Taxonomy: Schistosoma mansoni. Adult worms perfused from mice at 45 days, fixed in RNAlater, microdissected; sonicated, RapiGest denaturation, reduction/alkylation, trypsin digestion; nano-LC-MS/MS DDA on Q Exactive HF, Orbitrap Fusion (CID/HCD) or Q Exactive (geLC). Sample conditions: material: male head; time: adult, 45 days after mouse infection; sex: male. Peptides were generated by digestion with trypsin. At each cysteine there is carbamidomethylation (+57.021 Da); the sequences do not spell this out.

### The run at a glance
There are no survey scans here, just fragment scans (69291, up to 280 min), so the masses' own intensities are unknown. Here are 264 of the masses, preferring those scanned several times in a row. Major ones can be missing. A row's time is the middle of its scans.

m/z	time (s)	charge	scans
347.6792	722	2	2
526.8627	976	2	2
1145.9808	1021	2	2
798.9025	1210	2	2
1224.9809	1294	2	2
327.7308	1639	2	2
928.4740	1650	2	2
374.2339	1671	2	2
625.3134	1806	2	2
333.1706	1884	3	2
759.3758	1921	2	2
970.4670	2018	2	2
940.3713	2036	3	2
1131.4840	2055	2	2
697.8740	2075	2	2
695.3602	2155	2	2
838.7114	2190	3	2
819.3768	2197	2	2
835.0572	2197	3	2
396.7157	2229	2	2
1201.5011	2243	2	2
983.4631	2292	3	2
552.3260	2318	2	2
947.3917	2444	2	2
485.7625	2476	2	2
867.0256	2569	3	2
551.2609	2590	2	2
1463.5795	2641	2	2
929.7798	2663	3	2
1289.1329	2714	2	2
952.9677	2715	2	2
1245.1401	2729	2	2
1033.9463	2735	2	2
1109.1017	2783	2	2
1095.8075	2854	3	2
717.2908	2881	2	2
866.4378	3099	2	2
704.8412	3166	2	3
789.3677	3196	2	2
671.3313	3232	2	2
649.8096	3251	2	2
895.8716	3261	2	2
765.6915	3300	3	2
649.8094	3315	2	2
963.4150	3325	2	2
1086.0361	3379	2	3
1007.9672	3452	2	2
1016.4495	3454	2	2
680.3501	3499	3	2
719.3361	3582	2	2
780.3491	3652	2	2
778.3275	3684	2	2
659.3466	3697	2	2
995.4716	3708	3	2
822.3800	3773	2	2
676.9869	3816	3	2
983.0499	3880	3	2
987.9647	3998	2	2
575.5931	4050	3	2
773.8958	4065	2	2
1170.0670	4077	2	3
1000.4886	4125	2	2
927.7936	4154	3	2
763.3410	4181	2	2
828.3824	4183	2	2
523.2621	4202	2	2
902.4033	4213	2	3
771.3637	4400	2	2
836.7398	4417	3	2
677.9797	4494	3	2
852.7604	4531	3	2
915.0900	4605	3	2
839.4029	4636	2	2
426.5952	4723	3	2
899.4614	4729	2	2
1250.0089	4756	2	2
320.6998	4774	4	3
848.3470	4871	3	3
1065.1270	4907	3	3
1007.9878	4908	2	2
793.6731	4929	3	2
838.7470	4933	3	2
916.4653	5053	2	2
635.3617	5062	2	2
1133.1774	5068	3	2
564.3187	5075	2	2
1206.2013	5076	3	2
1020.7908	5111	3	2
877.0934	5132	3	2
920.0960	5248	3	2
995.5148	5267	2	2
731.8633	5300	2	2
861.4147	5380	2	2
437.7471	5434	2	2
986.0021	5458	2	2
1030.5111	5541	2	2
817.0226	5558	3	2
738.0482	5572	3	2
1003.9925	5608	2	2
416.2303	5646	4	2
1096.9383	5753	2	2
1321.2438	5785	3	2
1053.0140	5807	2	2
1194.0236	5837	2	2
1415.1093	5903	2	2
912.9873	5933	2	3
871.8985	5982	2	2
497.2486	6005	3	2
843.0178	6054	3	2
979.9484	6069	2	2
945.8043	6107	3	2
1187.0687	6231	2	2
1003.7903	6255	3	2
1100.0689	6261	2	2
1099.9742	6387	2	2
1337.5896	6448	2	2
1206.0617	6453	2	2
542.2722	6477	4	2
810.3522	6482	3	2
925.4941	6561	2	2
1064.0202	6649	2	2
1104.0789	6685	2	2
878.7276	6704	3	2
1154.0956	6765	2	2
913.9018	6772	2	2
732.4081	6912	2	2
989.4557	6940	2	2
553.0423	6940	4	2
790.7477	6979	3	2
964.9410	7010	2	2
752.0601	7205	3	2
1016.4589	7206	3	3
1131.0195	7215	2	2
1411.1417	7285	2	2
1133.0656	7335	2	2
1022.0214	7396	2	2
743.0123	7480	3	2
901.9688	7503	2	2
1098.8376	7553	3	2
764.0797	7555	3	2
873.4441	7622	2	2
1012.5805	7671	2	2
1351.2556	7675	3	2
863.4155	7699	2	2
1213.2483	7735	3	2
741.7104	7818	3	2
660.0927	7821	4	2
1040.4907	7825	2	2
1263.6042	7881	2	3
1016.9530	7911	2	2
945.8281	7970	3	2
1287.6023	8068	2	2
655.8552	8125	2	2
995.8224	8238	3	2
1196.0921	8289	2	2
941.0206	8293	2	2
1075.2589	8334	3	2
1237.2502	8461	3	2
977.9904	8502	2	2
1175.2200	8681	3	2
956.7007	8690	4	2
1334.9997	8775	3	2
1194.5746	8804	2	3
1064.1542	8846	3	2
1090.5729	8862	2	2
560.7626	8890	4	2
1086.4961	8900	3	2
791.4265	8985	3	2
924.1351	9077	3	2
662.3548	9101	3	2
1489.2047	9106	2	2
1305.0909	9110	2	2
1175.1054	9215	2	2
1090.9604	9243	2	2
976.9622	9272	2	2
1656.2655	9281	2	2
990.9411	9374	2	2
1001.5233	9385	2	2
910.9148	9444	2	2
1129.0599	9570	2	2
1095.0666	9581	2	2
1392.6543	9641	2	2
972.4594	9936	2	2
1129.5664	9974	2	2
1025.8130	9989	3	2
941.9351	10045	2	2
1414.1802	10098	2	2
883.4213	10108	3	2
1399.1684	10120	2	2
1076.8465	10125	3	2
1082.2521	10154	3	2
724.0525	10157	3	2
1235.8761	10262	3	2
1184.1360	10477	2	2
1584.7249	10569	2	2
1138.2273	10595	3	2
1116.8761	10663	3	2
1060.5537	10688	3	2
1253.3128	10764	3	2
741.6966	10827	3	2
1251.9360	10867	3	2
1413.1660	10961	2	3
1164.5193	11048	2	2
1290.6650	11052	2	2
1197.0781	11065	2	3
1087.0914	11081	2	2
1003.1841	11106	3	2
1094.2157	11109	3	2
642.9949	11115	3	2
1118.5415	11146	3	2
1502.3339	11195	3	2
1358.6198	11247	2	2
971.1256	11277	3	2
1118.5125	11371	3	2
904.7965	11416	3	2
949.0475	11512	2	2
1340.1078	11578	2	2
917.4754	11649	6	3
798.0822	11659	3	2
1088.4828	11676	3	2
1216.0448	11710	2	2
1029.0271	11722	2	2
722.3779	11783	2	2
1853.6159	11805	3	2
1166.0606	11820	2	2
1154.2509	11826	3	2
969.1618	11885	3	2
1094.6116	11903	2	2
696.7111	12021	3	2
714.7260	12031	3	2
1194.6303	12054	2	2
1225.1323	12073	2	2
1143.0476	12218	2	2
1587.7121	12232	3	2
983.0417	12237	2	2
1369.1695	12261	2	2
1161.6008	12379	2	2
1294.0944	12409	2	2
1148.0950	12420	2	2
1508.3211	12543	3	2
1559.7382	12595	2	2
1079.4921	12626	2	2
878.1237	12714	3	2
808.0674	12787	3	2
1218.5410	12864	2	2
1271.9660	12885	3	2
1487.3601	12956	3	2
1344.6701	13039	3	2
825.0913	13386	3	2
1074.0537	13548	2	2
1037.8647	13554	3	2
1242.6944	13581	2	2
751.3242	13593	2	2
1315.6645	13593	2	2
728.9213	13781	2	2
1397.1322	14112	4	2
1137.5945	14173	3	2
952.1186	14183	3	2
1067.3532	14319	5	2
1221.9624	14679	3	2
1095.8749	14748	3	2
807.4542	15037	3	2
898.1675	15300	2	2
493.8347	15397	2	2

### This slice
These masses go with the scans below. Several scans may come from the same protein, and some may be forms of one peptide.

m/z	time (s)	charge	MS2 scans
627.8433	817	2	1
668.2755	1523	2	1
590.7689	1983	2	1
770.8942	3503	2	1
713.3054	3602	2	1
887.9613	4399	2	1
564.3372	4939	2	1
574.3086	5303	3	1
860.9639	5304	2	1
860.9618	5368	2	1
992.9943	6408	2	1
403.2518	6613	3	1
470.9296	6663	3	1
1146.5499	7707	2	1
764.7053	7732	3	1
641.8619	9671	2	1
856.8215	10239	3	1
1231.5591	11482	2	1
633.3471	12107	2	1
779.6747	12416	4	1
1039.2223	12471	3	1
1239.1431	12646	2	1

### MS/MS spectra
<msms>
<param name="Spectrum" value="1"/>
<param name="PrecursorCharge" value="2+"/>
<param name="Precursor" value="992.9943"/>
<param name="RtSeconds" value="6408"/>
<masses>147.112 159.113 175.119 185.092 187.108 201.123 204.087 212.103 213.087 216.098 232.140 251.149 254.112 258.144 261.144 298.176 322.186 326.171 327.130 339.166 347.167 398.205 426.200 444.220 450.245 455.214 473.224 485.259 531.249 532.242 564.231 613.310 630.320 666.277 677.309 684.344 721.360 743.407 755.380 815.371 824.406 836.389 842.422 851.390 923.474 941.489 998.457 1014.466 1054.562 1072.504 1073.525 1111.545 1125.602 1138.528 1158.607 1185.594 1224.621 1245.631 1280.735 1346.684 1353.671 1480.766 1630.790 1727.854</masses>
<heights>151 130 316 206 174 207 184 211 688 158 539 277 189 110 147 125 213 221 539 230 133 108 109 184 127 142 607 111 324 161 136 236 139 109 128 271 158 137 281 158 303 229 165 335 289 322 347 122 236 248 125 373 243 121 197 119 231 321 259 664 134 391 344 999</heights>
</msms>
Fragment assignments: y2 at 261.144, y4 at 473.224, b2 at 251.149, b3 at 322.186, b4 at 450.245, b5 at 613.310, b6 at 684.344, b7 at 755.380, b8 at 842.422, b9 at 941.489, b10 at 1054.562, b11 at 1125.602, y4-H2O at 455.214, y14-H2O at 1353.671, b8-H2O at 824.406, b9-H2O at 923.474, internal-ASV at 258.144, internal-PDI at 326.171, internal-NPD at 327.130
Peptide call: IHAQYAASVLAGQSNPDIE at M+1
Est. probability: 90%

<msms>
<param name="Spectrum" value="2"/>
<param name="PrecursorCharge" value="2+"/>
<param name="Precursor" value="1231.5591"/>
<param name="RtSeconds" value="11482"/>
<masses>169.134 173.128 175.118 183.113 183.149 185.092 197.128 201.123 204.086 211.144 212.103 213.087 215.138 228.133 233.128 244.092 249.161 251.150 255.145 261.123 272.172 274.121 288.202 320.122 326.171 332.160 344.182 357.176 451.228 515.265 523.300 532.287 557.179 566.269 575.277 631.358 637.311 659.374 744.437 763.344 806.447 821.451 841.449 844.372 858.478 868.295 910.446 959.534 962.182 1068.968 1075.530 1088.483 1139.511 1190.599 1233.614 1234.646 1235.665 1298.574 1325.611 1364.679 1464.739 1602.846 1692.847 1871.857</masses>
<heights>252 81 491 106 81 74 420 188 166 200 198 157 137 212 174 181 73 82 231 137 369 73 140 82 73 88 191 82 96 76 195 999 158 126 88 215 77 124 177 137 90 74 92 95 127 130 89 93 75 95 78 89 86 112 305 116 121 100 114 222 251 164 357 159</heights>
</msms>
Fragment assignments: -
Peptide call: unassigned

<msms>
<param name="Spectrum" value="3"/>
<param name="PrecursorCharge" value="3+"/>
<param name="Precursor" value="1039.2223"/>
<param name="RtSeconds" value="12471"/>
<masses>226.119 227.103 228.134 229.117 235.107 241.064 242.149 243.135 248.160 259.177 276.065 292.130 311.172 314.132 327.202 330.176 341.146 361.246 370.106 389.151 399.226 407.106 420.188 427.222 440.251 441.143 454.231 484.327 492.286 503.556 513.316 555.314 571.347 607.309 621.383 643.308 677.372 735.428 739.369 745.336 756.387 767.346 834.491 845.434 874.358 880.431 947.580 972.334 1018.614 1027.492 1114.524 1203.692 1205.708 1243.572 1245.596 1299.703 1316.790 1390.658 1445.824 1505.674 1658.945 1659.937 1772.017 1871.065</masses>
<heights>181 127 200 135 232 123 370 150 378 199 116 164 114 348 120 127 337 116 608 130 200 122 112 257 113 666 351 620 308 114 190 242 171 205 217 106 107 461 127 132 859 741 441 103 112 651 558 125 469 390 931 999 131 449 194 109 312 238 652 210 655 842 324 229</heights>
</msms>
Fragment assignments: y4 at 484.327, y5 at 621.383, y6 at 735.428, y7 at 834.491, y8 at 947.580, y9 at 1018.614, y11 at 1203.692, y12 at 1316.790, y13 at 1445.824, y16 at 1658.945, y17 at 1772.017, y18 at 1871.065, b3 at 242.149, b11 at 1245.596, internal-LGG at 228.134, internal-QVV at 327.202, internal-PEN at 341.146, internal-GVEI at 399.226, internal-PENL at 454.231, y16 13C at 1659.937
Peptide call: LAGCPENLYQVVLGGVEIGQALVNHPLVR
Est. probability: 90%

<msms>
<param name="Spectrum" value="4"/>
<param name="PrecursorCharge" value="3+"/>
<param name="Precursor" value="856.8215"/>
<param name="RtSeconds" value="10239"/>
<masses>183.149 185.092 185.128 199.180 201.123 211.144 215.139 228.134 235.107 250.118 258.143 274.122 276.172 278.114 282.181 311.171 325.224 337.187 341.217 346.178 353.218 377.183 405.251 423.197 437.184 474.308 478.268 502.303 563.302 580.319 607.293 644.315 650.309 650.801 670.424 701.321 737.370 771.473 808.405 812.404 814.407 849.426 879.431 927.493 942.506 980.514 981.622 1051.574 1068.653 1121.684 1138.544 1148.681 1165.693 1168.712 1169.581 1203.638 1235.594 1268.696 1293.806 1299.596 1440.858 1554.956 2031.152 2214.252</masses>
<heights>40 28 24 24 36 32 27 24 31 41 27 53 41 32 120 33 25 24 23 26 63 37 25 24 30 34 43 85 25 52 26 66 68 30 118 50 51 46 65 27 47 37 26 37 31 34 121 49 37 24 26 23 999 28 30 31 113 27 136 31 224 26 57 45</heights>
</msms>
Fragment assignments: y6 at 670.424, y7 at 771.473, y9 at 981.622, y10 at 1068.653, y11 at 1165.693, y12 at 1293.806, y13 at 1440.858, y21 at 2214.252, y11-NH3 at 1148.681, b4-H2O at 337.187, internal-PL-CO at 183.149, internal-PS at 185.092, internal-AL at 185.128, internal-PL at 211.144, internal-LT at 215.139, internal-SF at 235.107, internal-FK at 276.172, internal-PAL at 282.181, internal-PALA at 353.218
Peptide call: SVPALAAGNSFIFKPSPLTPLTAIR
Est. probability: 90%

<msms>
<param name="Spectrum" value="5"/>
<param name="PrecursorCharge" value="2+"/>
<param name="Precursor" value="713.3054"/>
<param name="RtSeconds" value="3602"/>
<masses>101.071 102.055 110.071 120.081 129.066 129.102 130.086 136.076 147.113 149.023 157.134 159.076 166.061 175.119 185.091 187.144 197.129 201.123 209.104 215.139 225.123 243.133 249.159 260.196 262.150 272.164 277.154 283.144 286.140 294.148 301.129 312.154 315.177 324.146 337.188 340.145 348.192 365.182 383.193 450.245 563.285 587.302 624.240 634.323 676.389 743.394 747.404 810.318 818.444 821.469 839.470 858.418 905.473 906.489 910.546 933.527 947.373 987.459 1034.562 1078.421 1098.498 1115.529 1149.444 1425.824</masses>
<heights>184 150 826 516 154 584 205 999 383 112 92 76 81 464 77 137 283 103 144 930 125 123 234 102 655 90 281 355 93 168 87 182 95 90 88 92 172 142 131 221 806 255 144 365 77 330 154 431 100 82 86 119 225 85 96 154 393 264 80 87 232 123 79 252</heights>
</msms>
Fragment assignments: y1 at 175.119, y2 at 262.150, y5 at 624.240, y6 at 810.318, y7 at 947.373, y8 at 1078.421, y9 at 1149.444, b2 at 277.154, b3 at 348.192, a2 at 249.159, internal-AMH at 340.145, immonium H at 110.071, immonium Y at 136.076
Peptide call: IYAMHWCSDSR
Est. probability: 99%

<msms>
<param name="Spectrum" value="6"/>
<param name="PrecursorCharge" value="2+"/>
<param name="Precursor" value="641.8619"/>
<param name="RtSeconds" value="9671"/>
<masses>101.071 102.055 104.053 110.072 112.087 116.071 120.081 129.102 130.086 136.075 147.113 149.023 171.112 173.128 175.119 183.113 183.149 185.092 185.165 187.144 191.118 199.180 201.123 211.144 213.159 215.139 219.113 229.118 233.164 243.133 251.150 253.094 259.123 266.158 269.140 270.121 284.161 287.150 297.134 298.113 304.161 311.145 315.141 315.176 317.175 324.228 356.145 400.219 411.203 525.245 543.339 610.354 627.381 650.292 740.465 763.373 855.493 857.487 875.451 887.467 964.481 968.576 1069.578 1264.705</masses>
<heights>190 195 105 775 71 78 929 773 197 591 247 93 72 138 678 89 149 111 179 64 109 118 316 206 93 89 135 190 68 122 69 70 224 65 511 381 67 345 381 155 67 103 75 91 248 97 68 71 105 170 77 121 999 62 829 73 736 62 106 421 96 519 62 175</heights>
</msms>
Fragment assignments: y1 at 175.119, y2 at 304.161, y5 at 627.381, y6 at 740.465, y7 at 855.493, y8 at 968.576, b2 at 315.141, y3-NH3 at 400.219, y5-NH3 at 610.354, b2-H2O at 297.134, b3-NH3 at 411.203, b4-H2O at 525.245, a1 at 101.071, a2 at 287.150, internal-LPL at 324.228, immonium E at 102.055, immonium R-NH3 at 112.087
Peptide call: QWIDLPLLER
Est. probability: 99%

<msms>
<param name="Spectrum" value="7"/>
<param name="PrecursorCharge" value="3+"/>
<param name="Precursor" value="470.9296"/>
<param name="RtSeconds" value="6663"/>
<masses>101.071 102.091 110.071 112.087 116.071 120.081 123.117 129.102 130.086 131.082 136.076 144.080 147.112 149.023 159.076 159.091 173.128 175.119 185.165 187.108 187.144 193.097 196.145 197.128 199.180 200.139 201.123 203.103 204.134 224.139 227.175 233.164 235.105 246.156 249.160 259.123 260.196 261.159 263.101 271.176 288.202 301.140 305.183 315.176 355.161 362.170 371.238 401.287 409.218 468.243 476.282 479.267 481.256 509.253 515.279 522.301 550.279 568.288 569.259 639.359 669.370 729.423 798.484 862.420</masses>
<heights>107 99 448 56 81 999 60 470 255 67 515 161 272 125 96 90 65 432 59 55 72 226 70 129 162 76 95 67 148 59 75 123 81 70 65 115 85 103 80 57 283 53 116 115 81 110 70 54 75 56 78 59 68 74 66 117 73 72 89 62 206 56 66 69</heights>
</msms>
Fragment assignments: -
Peptide call: unidentified

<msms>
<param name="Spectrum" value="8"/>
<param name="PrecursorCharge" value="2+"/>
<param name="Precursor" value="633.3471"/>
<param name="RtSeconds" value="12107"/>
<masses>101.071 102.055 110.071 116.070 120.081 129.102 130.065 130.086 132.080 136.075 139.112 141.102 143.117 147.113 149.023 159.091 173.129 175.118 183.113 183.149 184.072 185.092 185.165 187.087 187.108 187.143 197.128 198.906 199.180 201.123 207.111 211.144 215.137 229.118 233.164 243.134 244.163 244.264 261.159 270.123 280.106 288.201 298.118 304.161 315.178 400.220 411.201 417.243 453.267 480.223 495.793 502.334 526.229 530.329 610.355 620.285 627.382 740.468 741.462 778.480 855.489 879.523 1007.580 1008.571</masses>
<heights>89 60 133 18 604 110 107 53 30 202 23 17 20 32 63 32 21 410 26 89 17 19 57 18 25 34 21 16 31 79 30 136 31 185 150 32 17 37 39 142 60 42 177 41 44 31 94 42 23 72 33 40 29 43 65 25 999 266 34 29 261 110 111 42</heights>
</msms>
Compared with scan 6, this peptide measures about 17.03 Da lighter. Recurring here: scan 6's y1, y2, y5, y6 and y7. Moved by the same mass: that scan's b2 to 298.118.
Fragment assignments: y1 at 175.118, y2 at 304.161, y3 at 417.243, y4 at 530.329, y5 at 627.382, y6 at 740.468, y7 at 855.489, b2 at 298.118, b3 at 411.201, b4 at 526.229, y3-NH3 at 400.220, y5-NH3 at 610.355, b2-H2O at 280.106, a2 at 270.123, internal-LP-CO at 183.149, internal-ID-CO at 201.123, internal-LP at 211.144, internal-LE-CO at 215.137, internal-ID at 229.118, internal-LE at 243.134, internal-PLLE at 453.267, immonium Q at 101.071, immonium E at 102.055, immonium W at 159.091
Peptide call: [-17.0265]-QWIDLPLLER
Est. probability: 99%

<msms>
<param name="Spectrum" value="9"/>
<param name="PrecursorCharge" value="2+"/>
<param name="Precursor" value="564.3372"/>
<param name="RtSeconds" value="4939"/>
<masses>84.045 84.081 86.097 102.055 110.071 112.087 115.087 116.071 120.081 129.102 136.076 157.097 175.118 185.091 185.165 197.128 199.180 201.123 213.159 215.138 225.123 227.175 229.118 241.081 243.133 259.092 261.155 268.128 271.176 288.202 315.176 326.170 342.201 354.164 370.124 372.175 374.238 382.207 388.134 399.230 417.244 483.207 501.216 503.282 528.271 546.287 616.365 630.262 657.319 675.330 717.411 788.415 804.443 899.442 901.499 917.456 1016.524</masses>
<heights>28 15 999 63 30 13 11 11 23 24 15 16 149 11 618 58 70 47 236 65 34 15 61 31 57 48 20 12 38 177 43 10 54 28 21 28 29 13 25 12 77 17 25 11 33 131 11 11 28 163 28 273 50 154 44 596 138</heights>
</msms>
Fragment assignments: y3 at 261.155, y4 at 374.238, y5 at 503.282, y6 at 616.365, y7 at 717.411, y8 at 804.443, y9 at 901.499, b2 at 227.175, y1-H2O at 129.102, a2 at 199.180, immonium E-H2O at 84.045, immonium K-NH3 at 84.081, immonium L/I at 86.097, immonium E at 102.055
Peptide call: IIPSTLELGGK
Est. probability: 99%
Apparently also in the isolation window: IVELEEELR, charge 2, m/z 565.31; its peaks: y1 at 175.118, b2 at 213.159, y2 at 288.202, b3 at 342.201, y3 at 417.244, y4 at 546.287, y5 at 675.330, y6 at 788.415, y7 at 917.456, y8 at 1016.524

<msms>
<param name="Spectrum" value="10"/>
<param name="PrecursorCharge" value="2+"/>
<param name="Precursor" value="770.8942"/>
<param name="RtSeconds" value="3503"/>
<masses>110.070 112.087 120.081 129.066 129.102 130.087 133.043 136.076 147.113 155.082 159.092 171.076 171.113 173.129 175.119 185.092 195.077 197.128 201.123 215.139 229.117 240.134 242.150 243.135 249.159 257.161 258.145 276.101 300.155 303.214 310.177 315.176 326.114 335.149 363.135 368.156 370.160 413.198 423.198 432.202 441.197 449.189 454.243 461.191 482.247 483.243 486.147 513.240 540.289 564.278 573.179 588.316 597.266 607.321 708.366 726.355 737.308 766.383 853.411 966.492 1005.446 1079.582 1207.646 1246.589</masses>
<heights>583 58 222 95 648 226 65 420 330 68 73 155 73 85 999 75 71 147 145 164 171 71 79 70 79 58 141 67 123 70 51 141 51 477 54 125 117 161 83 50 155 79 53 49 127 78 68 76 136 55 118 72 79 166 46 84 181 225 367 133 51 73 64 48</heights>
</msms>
Fragment assignments: y1 at 147.113, y4 at 540.289, y6 at 766.383, y7 at 853.411, y8 at 966.492, y9 at 1079.582, y11 at 1207.646, y1-H2O at 129.102, y1-NH3 at 130.087, y2-H2O at 257.161, y2-NH3 at 258.145, internal-GAL at 242.150, internal-M[+15.9949]GA at 276.101, internal-SM[+15.9949]GA at 363.135, immonium H at 110.070
Peptide call: VSM[+15.9949]GALISPEHQQK
Est. probability: 99%

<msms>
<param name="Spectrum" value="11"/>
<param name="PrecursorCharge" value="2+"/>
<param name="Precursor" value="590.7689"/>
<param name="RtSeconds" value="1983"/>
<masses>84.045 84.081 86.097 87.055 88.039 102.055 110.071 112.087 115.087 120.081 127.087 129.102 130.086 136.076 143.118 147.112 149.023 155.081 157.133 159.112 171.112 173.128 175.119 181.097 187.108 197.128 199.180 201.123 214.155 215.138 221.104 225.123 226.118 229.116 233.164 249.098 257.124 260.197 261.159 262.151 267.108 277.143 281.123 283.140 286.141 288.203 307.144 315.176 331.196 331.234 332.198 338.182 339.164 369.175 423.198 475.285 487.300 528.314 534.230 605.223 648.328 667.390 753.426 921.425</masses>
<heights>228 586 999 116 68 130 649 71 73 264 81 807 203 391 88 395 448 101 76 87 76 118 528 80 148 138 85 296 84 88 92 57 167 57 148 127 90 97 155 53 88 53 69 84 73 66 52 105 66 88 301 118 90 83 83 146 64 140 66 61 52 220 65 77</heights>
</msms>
Fragment assignments: y1 at 147.112, y2 at 307.144, y9 2+ at 534.230, b2 at 229.116, y1-H2O at 129.102, y1-NH3 at 130.086, a2 at 201.123, immonium E-H2O at 84.045, immonium K-NH3 at 84.081, immonium L/I at 86.097, immonium N at 87.055, immonium D at 88.039, immonium E at 102.055
Peptide call: LDEM[+15.9949]AINACK
Est. probability: 90%

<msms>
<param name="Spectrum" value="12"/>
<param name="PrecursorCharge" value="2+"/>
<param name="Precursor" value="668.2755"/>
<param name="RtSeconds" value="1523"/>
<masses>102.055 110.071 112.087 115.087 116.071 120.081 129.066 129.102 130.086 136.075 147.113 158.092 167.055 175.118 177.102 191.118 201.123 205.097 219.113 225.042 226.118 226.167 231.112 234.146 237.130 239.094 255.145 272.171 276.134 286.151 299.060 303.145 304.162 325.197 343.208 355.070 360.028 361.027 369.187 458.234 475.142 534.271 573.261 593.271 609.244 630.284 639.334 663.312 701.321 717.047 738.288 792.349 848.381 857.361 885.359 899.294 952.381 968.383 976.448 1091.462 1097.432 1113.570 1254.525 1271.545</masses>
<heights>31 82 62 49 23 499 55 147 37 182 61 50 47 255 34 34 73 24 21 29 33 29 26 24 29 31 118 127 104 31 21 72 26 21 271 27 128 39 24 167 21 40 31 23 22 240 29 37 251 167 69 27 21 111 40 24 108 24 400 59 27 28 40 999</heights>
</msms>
Fragment assignments: y1 at 175.118, y2 at 304.162, b4 at 609.244, b5 at 738.288, b6 at 885.359, y1-NH3 at 158.092, y2-H2O at 286.151, y4-CH4SO at 534.271, y5-CH4SO at 663.312, y6-CH4SO at 792.349, y7-CH4SO at 952.381, b2-NH3 at 303.145, b8-CH4SO at 1097.432, a6 at 857.361, immonium E at 102.055, immonium R-NH3 at 112.087, immonium F at 120.081, immonium Y at 136.075
Peptide call: YRCEEFM[+15.9949]ER
Est. probability: 99%

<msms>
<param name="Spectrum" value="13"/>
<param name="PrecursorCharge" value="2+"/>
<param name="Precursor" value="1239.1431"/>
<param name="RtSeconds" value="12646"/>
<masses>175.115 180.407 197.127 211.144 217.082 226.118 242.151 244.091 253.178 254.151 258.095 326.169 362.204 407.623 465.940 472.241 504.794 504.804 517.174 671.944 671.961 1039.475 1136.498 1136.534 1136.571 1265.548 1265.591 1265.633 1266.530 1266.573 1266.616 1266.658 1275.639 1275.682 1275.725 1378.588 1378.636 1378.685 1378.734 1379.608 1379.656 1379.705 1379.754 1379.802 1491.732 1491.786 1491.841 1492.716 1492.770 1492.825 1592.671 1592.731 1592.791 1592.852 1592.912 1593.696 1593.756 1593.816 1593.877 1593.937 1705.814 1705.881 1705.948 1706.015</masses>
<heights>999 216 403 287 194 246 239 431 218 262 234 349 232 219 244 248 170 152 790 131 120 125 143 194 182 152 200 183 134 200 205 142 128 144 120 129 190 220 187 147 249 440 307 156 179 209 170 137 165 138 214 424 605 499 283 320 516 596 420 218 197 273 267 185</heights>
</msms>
Fragment assignments: y1 at 175.115, y9 at 1136.571, y10 at 1265.591, y11 at 1378.685, y12 at 1491.786, y13 at 1592.791, y14 at 1705.881
Peptide call: EEIFGPVITLLEFNTEEEIVR
Est. probability: 90%

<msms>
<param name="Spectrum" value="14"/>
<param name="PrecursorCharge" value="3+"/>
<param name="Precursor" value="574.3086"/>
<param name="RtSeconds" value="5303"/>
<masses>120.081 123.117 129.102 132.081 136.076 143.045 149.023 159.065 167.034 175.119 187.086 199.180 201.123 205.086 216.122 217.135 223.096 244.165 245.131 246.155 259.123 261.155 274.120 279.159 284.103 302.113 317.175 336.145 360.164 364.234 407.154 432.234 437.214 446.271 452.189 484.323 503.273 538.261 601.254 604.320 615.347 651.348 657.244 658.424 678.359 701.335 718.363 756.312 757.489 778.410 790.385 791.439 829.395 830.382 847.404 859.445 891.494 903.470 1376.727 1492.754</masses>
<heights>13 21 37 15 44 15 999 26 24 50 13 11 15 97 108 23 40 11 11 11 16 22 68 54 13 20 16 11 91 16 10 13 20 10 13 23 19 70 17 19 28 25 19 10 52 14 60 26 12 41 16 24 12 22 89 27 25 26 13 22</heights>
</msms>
Fragment assignments: y2 at 244.165, y6 at 615.347, y7 at 778.410, y8 at 891.494, y1-H2O at 129.102, immonium Y at 136.076
Peptide call: SAISEGATLLYGGEKPK
Est. probability: 90%

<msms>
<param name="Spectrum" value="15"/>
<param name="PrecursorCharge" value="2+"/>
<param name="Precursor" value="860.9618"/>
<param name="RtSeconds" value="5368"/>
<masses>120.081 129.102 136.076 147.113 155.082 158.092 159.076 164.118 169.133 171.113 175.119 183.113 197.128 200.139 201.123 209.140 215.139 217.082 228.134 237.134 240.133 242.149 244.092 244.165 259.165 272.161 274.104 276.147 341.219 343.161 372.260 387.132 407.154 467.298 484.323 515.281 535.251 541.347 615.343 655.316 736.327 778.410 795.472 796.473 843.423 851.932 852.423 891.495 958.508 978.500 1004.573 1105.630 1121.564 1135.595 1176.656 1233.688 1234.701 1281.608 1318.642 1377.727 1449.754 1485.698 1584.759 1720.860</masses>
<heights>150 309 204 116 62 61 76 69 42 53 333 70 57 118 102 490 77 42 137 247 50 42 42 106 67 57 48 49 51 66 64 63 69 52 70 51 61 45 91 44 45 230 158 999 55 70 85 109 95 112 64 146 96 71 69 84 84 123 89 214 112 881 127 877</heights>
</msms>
Same neutral mass as scan 14, at another charge. Recurring here: that scan's y2, y6, y7 and y8.
Fragment assignments: y1 at 147.113, y2 at 244.165, y3 at 372.260, y6 at 615.343, y7 at 778.410, y8 at 891.495, y9 at 1004.573, y10 at 1105.630, y11 at 1176.656, y12 at 1233.688, y14 at 1449.754, b2 at 159.076, b3 at 272.161, y1-H2O at 129.102, immonium Y at 136.076, y12 13C at 1234.701
Peptide call: SAISEGATLLYGGEKPK
Est. probability: 99%
Apparently also in the isolation window: HVGFCYVSCQPVIR, charge 2, m/z 861.41; its peaks: y1 at 175.119, b2 at 237.134, y4 at 484.323, y8 at 958.508, y10 at 1281.608, y12 at 1485.698, y13 at 1584.759

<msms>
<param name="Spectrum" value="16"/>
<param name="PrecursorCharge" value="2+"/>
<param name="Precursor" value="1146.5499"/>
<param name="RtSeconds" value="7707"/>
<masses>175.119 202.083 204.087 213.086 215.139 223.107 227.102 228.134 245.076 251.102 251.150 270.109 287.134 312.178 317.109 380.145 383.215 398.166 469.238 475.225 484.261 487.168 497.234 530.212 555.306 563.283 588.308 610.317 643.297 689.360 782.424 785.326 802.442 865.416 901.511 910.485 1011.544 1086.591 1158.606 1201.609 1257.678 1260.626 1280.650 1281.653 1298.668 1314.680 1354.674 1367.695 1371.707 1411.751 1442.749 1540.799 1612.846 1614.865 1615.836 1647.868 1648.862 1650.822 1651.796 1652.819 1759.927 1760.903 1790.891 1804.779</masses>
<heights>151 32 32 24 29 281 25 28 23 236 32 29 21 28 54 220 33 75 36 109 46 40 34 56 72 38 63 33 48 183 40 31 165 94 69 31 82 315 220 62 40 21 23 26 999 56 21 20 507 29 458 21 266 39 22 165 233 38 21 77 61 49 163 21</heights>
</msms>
Fragment assignments: y1 at 175.119, y2 at 312.178, y3 at 383.215, y4 at 484.261, y5 at 555.306, y7 at 782.424, y8 at 910.485, y9 at 1011.544, y10 at 1158.606, y11 at 1257.678, y12 at 1314.680, y13 at 1371.707, y14 at 1442.749, y16 at 1612.846, y17 at 1759.927, b2 at 202.083, b3 at 317.109, y13-NH3 at 1354.674
Peptide call: SNDSEFGLAGGVFTQNLATAHR
Est. probability: 99%

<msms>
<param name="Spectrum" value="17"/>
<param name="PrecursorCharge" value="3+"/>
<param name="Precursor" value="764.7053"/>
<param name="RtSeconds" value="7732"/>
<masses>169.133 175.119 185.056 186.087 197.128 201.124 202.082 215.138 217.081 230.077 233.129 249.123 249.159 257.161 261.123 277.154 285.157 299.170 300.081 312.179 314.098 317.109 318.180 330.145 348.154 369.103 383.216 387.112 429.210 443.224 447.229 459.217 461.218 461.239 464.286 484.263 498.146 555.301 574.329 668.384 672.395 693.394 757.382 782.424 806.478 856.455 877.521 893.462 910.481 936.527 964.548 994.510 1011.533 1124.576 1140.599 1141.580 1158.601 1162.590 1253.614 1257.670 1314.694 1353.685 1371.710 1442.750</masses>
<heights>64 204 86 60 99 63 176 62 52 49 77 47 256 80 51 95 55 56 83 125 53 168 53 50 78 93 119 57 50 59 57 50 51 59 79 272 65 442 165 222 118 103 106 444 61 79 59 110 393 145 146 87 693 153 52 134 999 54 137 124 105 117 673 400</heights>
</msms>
Same neutral mass as scan 16, at another charge and at about the same time. Shared peaks include that scan's y7, y8, y9, y10, y11, y12, y13 and y14.
Fragment assignments: y1 at 175.119, y2 at 312.179, y3 at 383.216, y4 at 484.263, y5 at 555.301, y6 at 668.384, y7 at 782.424, y8 at 910.481, y9 at 1011.533, y10 at 1158.601, y11 at 1257.670, y12 at 1314.694, y13 at 1371.710, y14 at 1442.750, b2 at 202.082, b3 at 317.109, y8-NH3 at 893.462, y8-NH3 2+ at 447.229, y9-NH3 at 994.510, y10-H2O at 1140.599, y10-NH3 at 1141.580, b2-NH3 at 185.056, b3-NH3 at 300.081, b4-NH3 at 387.112, internal-AGG at 186.087, internal-SE at 217.081, internal-ND at 230.077, internal-FT at 249.123, internal-AGGV at 285.157, internal-NLA at 299.170, internal-FGL at 318.180
Peptide call: SNDSEFGLAGGVFTQNLATAHR
Est. probability: 99%
Apparently also in the isolation window: YLECSALTQFGLK, charge 2, m/z 765.39; its peaks: b2 at 277.154, y4 at 464.286, y6 at 693.394, y7 at 806.478, y9 at 964.548, y10 at 1124.576, y11 at 1253.614

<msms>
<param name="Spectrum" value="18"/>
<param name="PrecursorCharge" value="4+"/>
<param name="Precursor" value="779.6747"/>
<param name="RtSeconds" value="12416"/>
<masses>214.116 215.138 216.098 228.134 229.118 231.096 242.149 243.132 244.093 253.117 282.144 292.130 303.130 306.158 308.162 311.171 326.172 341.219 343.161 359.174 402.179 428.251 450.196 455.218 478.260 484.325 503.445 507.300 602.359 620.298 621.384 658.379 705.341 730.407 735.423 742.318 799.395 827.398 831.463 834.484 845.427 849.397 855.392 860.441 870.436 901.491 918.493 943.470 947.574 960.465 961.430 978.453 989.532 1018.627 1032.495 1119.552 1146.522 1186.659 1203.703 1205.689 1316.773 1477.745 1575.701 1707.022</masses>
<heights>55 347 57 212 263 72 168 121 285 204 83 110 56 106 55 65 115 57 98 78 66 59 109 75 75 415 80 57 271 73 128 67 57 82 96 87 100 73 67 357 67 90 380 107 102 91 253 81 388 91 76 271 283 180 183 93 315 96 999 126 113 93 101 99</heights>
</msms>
The same neutral mass as scan 3, in a different charge state. Recurring here: scan 3's y4, y5, y6, y7, y8, y9, y11 and y12.
Fragment assignments: y4 at 484.325, y5 at 621.384, y6 at 735.423, y7 at 834.484, y8 at 947.574, y9 at 1018.627, y11 at 1203.703, y11 2+ at 602.359, y12 at 1316.773, b3 at 242.149, b4 at 402.179, b7 at 742.318, b8 at 855.392, b10 at 1146.522, y11-NH3 at 1186.659, internal-VN at 214.116, internal-EI-CO at 215.138, internal-EN-CO at 216.098, internal-NL at 228.134, internal-VE at 229.118, internal-EI at 243.132, internal-EN at 244.093, internal-YQ at 292.130, internal-GGVE at 343.161
Peptide call: LAGCPENLYQVVLGGVEIGQALVNHPLVR
Est. probability: 90%

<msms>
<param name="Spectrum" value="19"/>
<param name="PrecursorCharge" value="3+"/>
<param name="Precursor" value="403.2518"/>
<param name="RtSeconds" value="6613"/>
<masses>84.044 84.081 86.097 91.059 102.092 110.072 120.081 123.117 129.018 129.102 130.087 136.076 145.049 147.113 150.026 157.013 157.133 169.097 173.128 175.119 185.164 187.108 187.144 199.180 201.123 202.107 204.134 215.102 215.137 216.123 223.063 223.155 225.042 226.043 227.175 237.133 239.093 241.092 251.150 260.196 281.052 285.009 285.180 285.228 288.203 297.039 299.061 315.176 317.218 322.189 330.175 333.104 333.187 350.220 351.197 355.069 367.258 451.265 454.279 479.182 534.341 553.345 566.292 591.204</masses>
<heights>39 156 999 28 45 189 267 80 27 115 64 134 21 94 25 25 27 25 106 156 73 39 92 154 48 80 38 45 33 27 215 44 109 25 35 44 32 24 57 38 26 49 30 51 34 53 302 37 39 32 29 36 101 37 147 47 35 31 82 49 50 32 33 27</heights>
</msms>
Fragment assignments: y1 at 147.113, y2 at 204.134, y3 at 317.218, y4 at 454.279, y5 at 553.345, b2 at 227.175, y1-H2O at 129.102, y1-NH3 at 130.087, y2-NH3 at 187.108, a2 at 199.180, internal-LVH at 350.220, internal-TLVH at 451.265, immonium K-NH3 at 84.081, immonium L/I at 86.097, immonium H at 110.072
Peptide call: LLVDTLVHIGK
Est. probability: 99%

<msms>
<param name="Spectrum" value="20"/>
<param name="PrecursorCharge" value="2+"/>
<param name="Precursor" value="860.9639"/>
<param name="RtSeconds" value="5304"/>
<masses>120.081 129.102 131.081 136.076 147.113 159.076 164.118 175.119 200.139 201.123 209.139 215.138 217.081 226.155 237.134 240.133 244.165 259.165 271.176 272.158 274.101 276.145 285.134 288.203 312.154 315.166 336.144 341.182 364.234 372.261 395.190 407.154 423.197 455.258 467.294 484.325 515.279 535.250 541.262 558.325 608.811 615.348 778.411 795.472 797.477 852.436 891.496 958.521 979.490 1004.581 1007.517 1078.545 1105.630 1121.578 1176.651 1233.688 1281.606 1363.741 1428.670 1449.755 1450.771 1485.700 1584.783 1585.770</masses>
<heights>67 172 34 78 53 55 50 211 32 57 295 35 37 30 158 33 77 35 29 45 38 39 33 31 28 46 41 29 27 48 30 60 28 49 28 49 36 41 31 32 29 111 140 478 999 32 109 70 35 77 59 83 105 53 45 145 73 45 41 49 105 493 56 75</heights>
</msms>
The same precursor as scan 15. The peaks in common include scan 15's y6, y7, y8, y9, y10, y11, y12 and y14.
Fragment assignments: y1 at 147.113, y2 at 244.165, y3 at 372.261, y5 at 558.325, y6 at 615.348, y7 at 778.411, y8 at 891.496, y9 at 1004.581, y10 at 1105.630, y11 at 1176.651, y12 at 1233.688, y14 at 1449.755, b2 at 159.076, b3 at 272.158, y1-H2O at 129.102, y2-H2O at 226.155, b4-H2O at 341.182, a2 at 131.081, p-NH3 2+ at 852.436, internal-SEG at 274.101, internal-GEK at 315.166, internal-YGGE at 407.154, immonium Y at 136.076
Peptide call: SAISEGATLLYGGEKPK
Est. probability: 90%
Apparently also in the isolation window: HVGFCYVSCQPVIR, charge 2, m/z 861.41; its peaks: y1 at 175.119, b2 at 237.134, y2 at 288.203, y4 at 484.325, y8 at 958.521, y9 at 1121.578, y10 at 1281.606, y11 at 1428.670, y12 at 1485.700

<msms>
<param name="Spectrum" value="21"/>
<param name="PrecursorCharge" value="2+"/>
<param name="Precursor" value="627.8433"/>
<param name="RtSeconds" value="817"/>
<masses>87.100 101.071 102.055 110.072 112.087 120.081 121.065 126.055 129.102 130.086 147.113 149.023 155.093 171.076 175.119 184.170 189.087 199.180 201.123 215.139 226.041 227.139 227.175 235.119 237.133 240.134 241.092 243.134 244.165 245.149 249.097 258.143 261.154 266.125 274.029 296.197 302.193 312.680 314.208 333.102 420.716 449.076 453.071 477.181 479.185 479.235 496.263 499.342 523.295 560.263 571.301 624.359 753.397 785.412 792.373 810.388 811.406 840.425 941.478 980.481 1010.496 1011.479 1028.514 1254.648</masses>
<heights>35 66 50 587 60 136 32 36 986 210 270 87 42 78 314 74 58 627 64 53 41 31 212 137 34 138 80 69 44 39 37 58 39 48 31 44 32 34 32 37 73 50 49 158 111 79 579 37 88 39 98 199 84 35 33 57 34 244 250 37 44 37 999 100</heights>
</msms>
Fragment assignments: y1 at 175.119, y4 at 496.263, y5 at 624.359, y5 2+ at 312.680, y6 at 753.397, y7 at 840.425, y7 2+ at 420.716, y8 at 941.478, y9 at 1028.514, y10 2+ at 571.301, b2 at 227.175, b3 at 314.208, y4-NH3 at 479.235, y9-H2O at 1010.496, y9-NH3 at 1011.479, b3-H2O at 296.197, a2 at 199.180, internal-ST-H2O at 171.076, internal-ST at 189.087, internal-LS at 201.123, internal-PH at 235.119, internal-EK-H2O at 240.134, internal-EK at 258.143, immonium E at 102.055, immonium H at 110.072, immonium R-NH3 at 112.087
Peptide call: ILSTSEKPHSR
Est. probability: 99%

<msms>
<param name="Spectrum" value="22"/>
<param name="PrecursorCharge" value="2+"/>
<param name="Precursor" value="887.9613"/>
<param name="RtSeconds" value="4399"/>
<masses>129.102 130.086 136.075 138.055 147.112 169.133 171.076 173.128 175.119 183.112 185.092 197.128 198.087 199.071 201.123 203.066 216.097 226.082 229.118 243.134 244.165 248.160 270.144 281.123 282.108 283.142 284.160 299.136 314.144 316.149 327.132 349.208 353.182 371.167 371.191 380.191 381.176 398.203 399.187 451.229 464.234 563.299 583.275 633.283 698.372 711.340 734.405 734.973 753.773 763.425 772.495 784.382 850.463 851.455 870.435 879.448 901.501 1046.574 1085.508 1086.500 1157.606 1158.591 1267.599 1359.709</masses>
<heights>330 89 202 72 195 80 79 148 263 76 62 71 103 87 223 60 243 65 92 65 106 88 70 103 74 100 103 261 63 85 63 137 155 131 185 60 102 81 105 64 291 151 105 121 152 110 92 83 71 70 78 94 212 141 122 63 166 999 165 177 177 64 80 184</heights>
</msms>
Fragment assignments: y1 at 147.112, y2 at 248.160, y3 at 349.208, y4 at 464.234, y5 at 563.299, y7 at 763.425, y10 at 1046.574, y13 at 1359.709, b2 at 216.097, y1-H2O at 129.102, y1-NH3 at 130.086, y11-NH3 at 1157.606, b2-H2O at 198.087, b2-NH3 at 199.071, b3-H2O at 299.136, b4-H2O at 398.203, b4-NH3 at 399.187, b7-H2O at 711.340, p-NH3 2+ at 879.448, internal-PV-CO at 169.133, internal-TV-CO at 173.128, internal-TV-H2O at 183.112, internal-PV at 197.128, internal-TV at 201.123, internal-PVS at 284.160, internal-GQQ at 314.144, internal-VDT at 316.149, internal-PVSS at 371.191
Peptide call: QSTVGQQPVSSLVDTTK
Est. probability: 99%

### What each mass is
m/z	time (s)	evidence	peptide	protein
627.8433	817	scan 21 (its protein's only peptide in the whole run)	ILSTSEKPHSR	Lysosomal dipeptide transporter MFSD1 (A0A3Q0KKK1) (rests on one peptide)
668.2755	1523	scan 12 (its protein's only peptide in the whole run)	YRCEEFM[+15.9949]ER	Saposin containing protein (A0A3Q0KK40) (rests on one peptide)
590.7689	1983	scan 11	LDEM[+15.9949]AINACK	Aldedh domain-containing protein (G4VAZ9)
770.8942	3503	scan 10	VSM[+15.9949]GALISPEHQQK	Aldedh domain-containing protein (G4VAZ9)
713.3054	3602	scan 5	IYAMHWCSDSR	Guanine nucleotide-binding protein subunit beta (G4VA12)
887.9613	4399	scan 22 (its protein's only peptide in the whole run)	QSTVGQQPVSSLVDTTK	Putative smap1 (A0A3Q0KNL1) (rests on one peptide)
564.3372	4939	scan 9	IIPSTLELGGK	Aldedh domain-containing protein (G4VAZ9)
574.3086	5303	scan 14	SAISEGATLLYGGEKPK	Aldedh domain-containing protein (G4VAZ9)
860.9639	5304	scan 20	SAISEGATLLYGGEKPK	Aldedh domain-containing protein (G4VAZ9)
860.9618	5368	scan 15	SAISEGATLLYGGEKPK	Aldedh domain-containing protein (G4VAZ9)
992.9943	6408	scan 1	IHAQYAASVLAGQSNPDIE at M+1	Glutathione transferase (G4M1D8)
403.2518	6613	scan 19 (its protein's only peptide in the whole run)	LLVDTLVHIGK	Glucosamine 6-phosphate N-acetyltransferase (A0AA82N8H3) (rests on one peptide)
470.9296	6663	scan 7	not assigned	-
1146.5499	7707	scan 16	SNDSEFGLAGGVFTQNLATAHR	Aldedh domain-containing protein (G4VAZ9)
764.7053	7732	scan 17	SNDSEFGLAGGVFTQNLATAHR	Aldedh domain-containing protein (G4VAZ9)
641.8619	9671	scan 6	QWIDLPLLER	Aldedh domain-containing protein (G4VAZ9)
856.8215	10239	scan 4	SVPALAAGNSFIFKPSPLTPLTAIR	Aldedh domain-containing protein (G4VAZ9)
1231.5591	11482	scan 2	not assigned	-
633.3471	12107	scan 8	[-17.0265]-QWIDLPLLER	Aldedh domain-containing protein (G4VAZ9)
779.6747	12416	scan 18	LAGCPENLYQVVLGGVEIGQALVNHPLVR	Aldedh domain-containing protein (G4VAZ9)
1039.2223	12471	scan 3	LAGCPENLYQVVLGGVEIGQALVNHPLVR	Aldedh domain-containing protein (G4VAZ9)
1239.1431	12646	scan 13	EEIFGPVITLLEFNTEEEIVR	Aldedh domain-containing protein (G4VAZ9)

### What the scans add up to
- Scans 3, 4, 6, 8, 9, 10, 11, 13, 14, 15, 16, 17, 18 and 20: 9 peptides of Aldedh domain-containing protein (G4VAZ9). These scans cover residues 66-75, 79-88, 184-208, 215-243, 265-275, 342-355, 362-378, 407-427 and 429-450 of its 513 residues.